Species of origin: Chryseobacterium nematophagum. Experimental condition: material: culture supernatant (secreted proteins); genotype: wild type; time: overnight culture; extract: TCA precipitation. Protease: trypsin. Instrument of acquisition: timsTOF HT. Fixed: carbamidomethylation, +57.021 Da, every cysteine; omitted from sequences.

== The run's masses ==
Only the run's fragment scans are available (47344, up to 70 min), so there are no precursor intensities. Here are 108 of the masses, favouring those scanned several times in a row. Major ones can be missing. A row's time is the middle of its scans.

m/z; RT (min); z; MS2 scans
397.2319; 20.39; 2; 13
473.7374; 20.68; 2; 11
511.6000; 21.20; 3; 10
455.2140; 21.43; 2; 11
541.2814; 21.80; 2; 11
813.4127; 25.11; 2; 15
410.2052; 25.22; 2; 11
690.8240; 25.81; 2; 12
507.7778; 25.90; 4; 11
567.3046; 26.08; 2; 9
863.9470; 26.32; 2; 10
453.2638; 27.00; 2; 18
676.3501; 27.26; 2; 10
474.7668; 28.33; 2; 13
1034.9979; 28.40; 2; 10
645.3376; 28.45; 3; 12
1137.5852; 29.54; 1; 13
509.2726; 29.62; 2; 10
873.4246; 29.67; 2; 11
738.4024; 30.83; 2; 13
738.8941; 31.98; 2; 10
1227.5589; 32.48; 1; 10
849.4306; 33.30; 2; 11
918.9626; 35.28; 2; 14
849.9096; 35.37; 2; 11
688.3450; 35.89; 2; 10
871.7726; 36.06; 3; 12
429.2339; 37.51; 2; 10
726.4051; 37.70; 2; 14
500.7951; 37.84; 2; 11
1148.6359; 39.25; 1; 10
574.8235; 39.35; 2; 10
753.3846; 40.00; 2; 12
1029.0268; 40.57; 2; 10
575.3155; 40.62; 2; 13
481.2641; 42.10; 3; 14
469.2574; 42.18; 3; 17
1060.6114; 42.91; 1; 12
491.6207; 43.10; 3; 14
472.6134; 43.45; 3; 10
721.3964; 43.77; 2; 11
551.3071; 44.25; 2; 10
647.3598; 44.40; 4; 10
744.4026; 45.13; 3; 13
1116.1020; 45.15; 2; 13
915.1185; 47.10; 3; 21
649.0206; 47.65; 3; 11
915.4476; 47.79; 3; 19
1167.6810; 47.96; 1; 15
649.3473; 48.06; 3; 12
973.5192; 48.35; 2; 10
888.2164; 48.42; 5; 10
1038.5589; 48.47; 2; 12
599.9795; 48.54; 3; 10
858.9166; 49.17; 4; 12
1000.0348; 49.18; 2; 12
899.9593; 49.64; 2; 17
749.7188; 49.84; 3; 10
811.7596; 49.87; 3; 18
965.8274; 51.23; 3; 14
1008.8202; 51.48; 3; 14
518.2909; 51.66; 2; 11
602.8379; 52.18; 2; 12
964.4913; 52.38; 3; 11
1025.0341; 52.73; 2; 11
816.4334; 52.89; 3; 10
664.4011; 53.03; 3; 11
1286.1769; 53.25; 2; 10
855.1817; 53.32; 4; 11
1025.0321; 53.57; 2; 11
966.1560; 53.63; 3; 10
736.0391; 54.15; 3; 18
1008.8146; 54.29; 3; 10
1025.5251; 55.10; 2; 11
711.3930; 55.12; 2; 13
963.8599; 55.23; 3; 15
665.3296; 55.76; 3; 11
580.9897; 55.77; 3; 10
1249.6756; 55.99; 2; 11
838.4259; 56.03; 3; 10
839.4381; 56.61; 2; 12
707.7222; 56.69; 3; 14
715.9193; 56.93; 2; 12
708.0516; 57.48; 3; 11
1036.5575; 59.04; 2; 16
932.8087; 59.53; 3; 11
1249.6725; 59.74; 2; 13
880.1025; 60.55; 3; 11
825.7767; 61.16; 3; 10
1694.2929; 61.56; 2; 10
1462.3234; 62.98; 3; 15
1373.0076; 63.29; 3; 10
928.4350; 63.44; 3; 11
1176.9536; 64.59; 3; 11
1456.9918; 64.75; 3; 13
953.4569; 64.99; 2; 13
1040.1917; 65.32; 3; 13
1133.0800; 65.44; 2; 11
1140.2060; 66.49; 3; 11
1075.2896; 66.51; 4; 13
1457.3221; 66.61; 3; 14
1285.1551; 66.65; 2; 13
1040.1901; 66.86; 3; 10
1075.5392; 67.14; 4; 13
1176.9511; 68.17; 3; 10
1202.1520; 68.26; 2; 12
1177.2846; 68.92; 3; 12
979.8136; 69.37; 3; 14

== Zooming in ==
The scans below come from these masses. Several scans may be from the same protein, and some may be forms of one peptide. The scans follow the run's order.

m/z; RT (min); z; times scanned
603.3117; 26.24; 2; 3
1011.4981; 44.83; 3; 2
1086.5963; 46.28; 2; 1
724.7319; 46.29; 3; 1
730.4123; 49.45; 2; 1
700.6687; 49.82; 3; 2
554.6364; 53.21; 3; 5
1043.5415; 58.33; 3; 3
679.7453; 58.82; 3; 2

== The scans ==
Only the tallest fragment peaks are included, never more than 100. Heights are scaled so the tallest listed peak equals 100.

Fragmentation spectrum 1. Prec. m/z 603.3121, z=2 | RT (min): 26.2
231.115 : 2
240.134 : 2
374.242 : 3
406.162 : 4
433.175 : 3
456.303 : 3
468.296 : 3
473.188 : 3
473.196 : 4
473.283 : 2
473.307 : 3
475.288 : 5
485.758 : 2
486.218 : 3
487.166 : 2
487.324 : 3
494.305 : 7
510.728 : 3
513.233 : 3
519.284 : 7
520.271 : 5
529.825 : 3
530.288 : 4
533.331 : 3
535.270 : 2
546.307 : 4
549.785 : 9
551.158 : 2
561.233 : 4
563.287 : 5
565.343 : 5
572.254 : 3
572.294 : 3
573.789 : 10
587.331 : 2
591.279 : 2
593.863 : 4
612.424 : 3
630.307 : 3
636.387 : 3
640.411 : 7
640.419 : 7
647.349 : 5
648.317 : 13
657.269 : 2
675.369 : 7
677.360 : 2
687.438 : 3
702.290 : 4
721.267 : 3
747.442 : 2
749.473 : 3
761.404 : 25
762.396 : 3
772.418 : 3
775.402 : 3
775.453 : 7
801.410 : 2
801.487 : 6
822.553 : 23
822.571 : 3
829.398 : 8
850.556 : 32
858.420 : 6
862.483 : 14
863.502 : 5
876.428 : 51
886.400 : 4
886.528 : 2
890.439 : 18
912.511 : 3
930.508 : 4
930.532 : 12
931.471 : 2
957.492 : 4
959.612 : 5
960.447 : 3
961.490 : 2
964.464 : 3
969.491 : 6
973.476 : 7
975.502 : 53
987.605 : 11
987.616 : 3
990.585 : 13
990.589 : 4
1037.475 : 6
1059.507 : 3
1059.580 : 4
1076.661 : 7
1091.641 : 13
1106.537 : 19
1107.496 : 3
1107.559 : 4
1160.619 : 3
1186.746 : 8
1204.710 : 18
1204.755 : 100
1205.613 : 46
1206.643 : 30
Likeliest peptide: VMVDLEDEKK
Estimated confidence: 0.99
Protein: DUF2007 domain-containing protein (D1631_10635, A0A3M7LET1)
Peak labels: b2+ 231.115, DLED internal 473.188, y4+ 519.284, y5-H2O+ 630.307, y5+ 648.317, y6+ 761.404, y7-H2O+ 858.420, y7+ 876.428, y8-H2O+ 957.492, y8+ 975.502, b9+ 1059.507, y9+ 1106.537, prec+ 1205.613
Probable second peptide in the scan: ITKSELTLTAK (2+), giving y5+ 533.331, y7+ 775.453, y8+ 862.483, b8+ 886.528, y9+ 990.585

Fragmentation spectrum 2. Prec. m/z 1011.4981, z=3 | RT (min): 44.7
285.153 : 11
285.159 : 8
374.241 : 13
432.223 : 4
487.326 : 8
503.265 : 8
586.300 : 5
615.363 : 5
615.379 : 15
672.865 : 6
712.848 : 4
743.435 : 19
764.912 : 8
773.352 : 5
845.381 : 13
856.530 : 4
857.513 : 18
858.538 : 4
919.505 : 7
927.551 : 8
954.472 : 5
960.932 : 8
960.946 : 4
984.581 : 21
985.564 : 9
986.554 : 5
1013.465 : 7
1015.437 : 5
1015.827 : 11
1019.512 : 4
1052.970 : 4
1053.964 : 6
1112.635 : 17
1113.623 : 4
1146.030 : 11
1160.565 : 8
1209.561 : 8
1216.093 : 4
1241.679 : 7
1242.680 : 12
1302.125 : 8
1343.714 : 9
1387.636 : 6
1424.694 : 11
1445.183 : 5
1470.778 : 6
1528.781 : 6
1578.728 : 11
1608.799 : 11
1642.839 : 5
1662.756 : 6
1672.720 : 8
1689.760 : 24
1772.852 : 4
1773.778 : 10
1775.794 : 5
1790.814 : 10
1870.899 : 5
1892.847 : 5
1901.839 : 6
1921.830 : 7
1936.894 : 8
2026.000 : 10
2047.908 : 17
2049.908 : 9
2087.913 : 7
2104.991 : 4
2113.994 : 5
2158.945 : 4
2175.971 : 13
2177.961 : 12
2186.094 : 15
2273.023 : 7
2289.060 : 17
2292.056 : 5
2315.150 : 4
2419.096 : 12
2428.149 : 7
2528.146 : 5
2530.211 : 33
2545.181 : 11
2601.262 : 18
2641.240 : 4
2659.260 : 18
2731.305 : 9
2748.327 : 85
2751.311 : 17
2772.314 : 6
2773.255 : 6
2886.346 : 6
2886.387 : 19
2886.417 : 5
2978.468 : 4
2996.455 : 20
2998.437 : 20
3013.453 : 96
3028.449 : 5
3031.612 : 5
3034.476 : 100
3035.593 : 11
Likeliest peptide: not identified
Several fragments fit a peptide of similar m/z: NGIFATNEWKNDNGQTEQGALQQLNIK (3+), giving b3+ 285.153, y3+ 374.241, b4+ 432.223, y4+ 487.326, b5+ 503.265, y5+ 615.379, y7+ 856.530, y9+ 984.581, y10+ 1112.635, y11+ 1241.679, b15+ 1689.760, b16+ 1790.814, b18+ 2047.908, b20+ 2175.971, b21+ 2289.060, b23+ 2545.181, b25+ 2772.314

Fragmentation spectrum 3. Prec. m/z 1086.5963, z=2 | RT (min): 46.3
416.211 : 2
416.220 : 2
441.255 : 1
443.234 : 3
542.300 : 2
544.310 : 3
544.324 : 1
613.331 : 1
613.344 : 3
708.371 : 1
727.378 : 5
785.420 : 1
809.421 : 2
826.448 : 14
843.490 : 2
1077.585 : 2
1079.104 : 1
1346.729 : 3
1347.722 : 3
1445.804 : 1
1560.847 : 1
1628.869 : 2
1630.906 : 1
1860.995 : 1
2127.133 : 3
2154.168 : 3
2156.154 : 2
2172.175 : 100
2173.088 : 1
Likeliest peptide: TPLMVANVPYGSVLSVKPGDK
Estimated confidence: 0.90
Protein: DNA-directed RNA polymerase subunit beta' (rpoC, A0A3M7L5P4)
Peak labels: y4+ 416.211, PLMV internal 441.255, b4+ 443.234, b5+ 542.300, y5+ 544.310, b6+ 613.344, b7+ 727.378, b8-NH3+ 809.421, b8+ 826.448, y8+ 843.490, prec-H2O++ 1077.585, y13+ 1346.729, y13+ isotope 1347.722, y14+ 1445.804, b16+ 1628.869, y16+ 1630.906, y18+ 1860.995, prec+ 2172.175

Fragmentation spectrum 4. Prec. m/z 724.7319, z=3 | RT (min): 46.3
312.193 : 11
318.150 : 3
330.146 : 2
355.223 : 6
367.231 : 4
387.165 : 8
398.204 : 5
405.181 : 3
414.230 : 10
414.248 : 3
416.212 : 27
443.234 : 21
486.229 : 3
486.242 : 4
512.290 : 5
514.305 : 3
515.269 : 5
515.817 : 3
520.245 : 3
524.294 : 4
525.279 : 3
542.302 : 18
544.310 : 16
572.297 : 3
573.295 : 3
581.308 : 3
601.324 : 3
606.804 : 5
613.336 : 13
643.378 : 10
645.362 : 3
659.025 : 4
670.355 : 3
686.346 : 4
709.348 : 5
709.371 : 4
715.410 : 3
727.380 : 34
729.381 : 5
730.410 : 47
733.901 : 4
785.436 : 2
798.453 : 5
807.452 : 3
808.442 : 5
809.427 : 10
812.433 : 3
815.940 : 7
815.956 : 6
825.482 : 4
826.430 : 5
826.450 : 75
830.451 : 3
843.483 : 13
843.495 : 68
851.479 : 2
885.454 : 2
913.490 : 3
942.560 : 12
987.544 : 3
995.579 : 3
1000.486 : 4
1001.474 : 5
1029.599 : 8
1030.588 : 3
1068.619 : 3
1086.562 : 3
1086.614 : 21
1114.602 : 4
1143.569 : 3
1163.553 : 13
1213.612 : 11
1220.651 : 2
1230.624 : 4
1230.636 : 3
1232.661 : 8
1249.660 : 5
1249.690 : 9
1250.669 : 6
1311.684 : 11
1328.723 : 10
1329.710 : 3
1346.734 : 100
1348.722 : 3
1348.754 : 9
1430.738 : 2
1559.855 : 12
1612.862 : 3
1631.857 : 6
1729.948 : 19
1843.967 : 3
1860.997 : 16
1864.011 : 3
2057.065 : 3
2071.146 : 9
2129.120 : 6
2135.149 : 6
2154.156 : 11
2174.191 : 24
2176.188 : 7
Same neutral mass as scan 3, in a different charge state and at about the same time. The peaks in common include scan 3's b6+, b7+, b8+, y4+, y5+, y8+, y13+ and y18+.
Likeliest peptide: TPLMVANVPYGSVLSVKPGDK
Estimated confidence: 0.99
Protein: DNA-directed RNA polymerase subunit beta' (rpoC, A0A3M7L5P4)
Peak labels: b3+ 312.193, y4-H2O+ 398.204, PYGS internal 405.181, y4+ 416.212, b4+ 443.234, PLMVA internal 512.290, a5+ 514.305, b5-H2O+ 524.294, b5+ 542.302, y5+ 544.310, b6+ 613.336, y6+ 643.378, b7-H2O+ 709.371, b7+ 727.380, y7+ 730.410, a8+ 798.453, b8-H2O+ 808.442, b8-NH3+ 809.427, y16++ 815.940, y8-H2O+ 825.482, b8+ 826.450, y8+ 843.495, y9+ 942.560, y19++ 987.544, y10+ 1029.599, y11-H2O+ 1068.619, b10+ 1086.562, y11+ 1086.614, b12-NH3+ 1213.612, b12+ 1230.624, y12-NH3+ 1232.661, y12+ 1249.690, b13-H2O+ 1311.684, y13-H2O+ 1328.723, b13+ 1329.710, y13+ 1346.734, y15+ 1559.855, y16-H2O+ 1612.862, y17+ 1729.948, y18-NH3+ 1843.967, y18+ 1860.997, y20+ 2071.146

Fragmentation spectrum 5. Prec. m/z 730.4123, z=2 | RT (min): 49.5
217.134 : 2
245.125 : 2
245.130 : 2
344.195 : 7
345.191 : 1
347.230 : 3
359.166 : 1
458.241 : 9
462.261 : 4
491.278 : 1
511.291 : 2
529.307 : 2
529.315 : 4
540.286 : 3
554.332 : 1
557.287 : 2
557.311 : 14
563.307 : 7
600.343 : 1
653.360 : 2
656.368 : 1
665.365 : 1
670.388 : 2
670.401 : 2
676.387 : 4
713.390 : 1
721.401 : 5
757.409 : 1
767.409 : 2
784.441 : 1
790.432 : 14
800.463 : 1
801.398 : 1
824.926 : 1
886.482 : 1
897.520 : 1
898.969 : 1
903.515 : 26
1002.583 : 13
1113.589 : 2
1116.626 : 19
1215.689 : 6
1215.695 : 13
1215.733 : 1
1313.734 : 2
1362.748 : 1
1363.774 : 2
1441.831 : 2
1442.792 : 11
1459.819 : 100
Likeliest peptide: KGLYVDPKPDSIK
Estimated confidence: 0.50
Other possibilities: KITGRTNDITNVK (0.10)
Protein: Beta-lactamase (D1632_02880, A0A3M7LDX5), if the peptide is right
Peak labels for the leading candidate: y3+ 347.230, y4+ 462.261, b9-NH3++ 491.278, b10++ 557.311, y6-NH3+ 670.388, prec-H2O++ 721.401, y7+ 784.441, b10+ 1113.589, b12+ 1313.734, prec+ 1459.819

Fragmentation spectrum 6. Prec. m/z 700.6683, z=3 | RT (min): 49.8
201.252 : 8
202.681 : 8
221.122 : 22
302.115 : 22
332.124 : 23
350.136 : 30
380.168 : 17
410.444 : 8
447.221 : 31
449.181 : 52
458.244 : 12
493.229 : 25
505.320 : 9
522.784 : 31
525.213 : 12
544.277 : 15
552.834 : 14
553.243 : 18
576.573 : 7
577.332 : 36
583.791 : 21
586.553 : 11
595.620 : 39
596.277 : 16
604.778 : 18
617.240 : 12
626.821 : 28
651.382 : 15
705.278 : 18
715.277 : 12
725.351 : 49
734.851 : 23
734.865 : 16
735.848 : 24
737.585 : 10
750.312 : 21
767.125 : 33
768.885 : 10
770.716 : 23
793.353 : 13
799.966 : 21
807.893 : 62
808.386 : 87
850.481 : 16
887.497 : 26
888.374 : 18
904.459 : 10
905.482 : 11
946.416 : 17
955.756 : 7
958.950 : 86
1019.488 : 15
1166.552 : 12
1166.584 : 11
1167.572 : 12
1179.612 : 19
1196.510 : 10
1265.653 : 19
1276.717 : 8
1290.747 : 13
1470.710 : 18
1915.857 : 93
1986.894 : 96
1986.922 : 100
Likeliest peptide: no peptide assigned

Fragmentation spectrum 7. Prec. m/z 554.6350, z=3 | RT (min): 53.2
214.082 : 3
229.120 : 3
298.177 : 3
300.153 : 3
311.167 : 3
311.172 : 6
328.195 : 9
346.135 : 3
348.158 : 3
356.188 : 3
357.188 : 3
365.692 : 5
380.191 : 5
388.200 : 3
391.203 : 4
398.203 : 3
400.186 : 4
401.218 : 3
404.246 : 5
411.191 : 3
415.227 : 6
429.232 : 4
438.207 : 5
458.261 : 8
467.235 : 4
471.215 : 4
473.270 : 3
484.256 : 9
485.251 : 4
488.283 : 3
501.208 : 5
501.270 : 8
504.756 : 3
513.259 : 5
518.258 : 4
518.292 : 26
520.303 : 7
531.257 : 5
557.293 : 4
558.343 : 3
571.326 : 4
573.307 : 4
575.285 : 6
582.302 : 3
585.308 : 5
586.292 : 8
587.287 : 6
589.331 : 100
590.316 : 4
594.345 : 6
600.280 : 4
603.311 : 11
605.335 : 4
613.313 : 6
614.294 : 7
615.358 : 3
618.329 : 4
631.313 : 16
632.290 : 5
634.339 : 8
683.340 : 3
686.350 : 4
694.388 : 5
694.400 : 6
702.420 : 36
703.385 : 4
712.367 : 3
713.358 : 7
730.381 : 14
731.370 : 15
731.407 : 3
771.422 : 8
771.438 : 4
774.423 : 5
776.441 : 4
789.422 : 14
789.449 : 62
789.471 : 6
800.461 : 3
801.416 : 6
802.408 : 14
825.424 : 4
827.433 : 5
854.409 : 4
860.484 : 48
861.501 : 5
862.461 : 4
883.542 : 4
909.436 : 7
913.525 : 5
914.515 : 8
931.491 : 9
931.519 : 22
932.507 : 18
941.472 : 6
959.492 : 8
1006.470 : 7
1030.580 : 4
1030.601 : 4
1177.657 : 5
Likeliest peptide: unknown
Several fragments fit a peptide of similar m/z: GGAGLQFVAASIANSGLK (3+), giving y5+ 518.292, y6+ 589.331, y8+ 789.449, y9+ 860.484, y10+ 931.519, b11+ 959.492, y12+ 1177.657

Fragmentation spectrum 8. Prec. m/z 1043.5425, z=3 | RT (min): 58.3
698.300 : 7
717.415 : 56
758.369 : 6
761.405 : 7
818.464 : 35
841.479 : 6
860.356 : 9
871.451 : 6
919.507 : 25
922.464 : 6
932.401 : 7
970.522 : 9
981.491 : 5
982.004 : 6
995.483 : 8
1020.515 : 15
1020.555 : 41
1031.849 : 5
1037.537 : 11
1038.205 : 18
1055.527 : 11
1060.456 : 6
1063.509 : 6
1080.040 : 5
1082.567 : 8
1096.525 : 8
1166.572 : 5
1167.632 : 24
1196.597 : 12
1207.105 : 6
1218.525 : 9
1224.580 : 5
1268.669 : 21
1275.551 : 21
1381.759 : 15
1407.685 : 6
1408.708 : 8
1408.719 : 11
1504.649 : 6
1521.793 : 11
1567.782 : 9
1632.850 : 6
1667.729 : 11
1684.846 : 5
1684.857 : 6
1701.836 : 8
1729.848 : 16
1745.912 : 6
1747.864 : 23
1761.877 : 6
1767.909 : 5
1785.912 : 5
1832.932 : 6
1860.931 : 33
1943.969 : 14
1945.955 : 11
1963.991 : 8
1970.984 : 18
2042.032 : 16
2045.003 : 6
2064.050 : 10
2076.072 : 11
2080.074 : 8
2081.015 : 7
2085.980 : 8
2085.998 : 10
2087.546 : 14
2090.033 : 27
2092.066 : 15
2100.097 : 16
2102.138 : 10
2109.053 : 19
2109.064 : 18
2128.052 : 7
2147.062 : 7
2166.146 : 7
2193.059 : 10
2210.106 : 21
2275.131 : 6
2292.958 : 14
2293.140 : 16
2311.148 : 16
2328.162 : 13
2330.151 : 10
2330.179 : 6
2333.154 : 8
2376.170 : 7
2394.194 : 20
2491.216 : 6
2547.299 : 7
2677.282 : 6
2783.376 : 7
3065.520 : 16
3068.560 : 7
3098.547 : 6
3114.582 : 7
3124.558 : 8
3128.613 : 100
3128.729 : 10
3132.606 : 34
Likeliest peptide: SKLDDAQIVNAVENSYLTFTTTPTATSLK
Estimated confidence: 0.90
Protein: DUF2007 domain-containing protein (D1631_10635, A0A3M7LET1)
Peak labels: y7+ 717.415, b7+ 758.369, y8+ 818.464, b8+ 871.451, y9+ 919.507, b17-NH3++ 922.464, b9+ 970.522, b18++ 981.491, y10+ 1020.555, prec-H2O+++ 1037.537, y20++ 1080.040, y11+ 1167.632, y12+ 1268.669, y13+ 1381.759, b15-NH3+ 1567.782, b16-H2O+ 1729.848, y16+ 1745.912, b16+ 1747.864, a17+ 1832.932, b17+ 1860.931, b18-H2O+ 1943.969, b19+ 2109.053, b20-NH3+ 2193.059, b20+ 2210.106, b21-H2O+ 2293.140, b21+ 2311.148, b22-H2O+ 2394.194, b23-H2O+ 2491.216, y26-NH3+ 2783.376, prec+ 3128.613

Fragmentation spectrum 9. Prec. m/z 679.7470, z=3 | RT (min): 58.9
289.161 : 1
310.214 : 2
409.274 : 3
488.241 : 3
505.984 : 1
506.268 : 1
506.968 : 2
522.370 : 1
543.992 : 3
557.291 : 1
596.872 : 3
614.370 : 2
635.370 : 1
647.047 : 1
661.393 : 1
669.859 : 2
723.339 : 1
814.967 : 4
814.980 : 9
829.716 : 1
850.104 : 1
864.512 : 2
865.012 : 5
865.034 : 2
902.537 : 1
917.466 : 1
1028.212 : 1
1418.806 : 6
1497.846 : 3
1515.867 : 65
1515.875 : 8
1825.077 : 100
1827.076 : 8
Likeliest peptide: VLPVIPPELRPLVPLDGGR
Estimated confidence: 0.90
Protein: DNA-directed RNA polymerase subunit beta' (rpoC, A0A3M7L5P4)
Peak labels: y3+ 289.161, b3+ 310.214, b4+ 409.274, b5+ 522.370, y11++ 596.872, y12++ 661.393, y15++ 814.980, y16++ 864.512, y13+ 1418.806, y14-H2O+ 1497.846, y14+ 1515.867, y17+ 1825.077

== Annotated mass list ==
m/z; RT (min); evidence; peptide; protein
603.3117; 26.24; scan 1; VMVDLEDEKK; DUF2007 domain-containing protein (A0A3M7LET1)
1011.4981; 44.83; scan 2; not assigned; -
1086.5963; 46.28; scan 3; TPLMVANVPYGSVLSVKPGDK; rpoC
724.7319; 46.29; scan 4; TPLMVANVPYGSVLSVKPGDK; rpoC
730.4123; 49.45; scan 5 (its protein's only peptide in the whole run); KGLYVDPKPDSIK (uncertain); Beta-lactamase (A0A3M7LDX5), if the peptide is right (rests on one peptide)
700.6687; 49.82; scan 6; not assigned; -
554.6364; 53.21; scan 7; not assigned; -
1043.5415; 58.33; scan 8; SKLDDAQIVNAVENSYLTFTTTPTATSLK; DUF2007 domain-containing protein (A0A3M7LET1)
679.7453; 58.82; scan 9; VLPVIPPELRPLVPLDGGR; rpoC

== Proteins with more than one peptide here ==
- Scans 1 and 8: 2 peptides of DUF2007 domain-containing protein (D1631_10635, A0A3M7LET1). These scans cover residues 23-61 of its 75 residues.
- Scans 3, 4 and 9: 2 peptides of DNA-directed RNA polymerase subunit beta' (rpoC, A0A3M7L5P4). These scans cover residues 255-273 and 1003-1023 of its 1421 residues.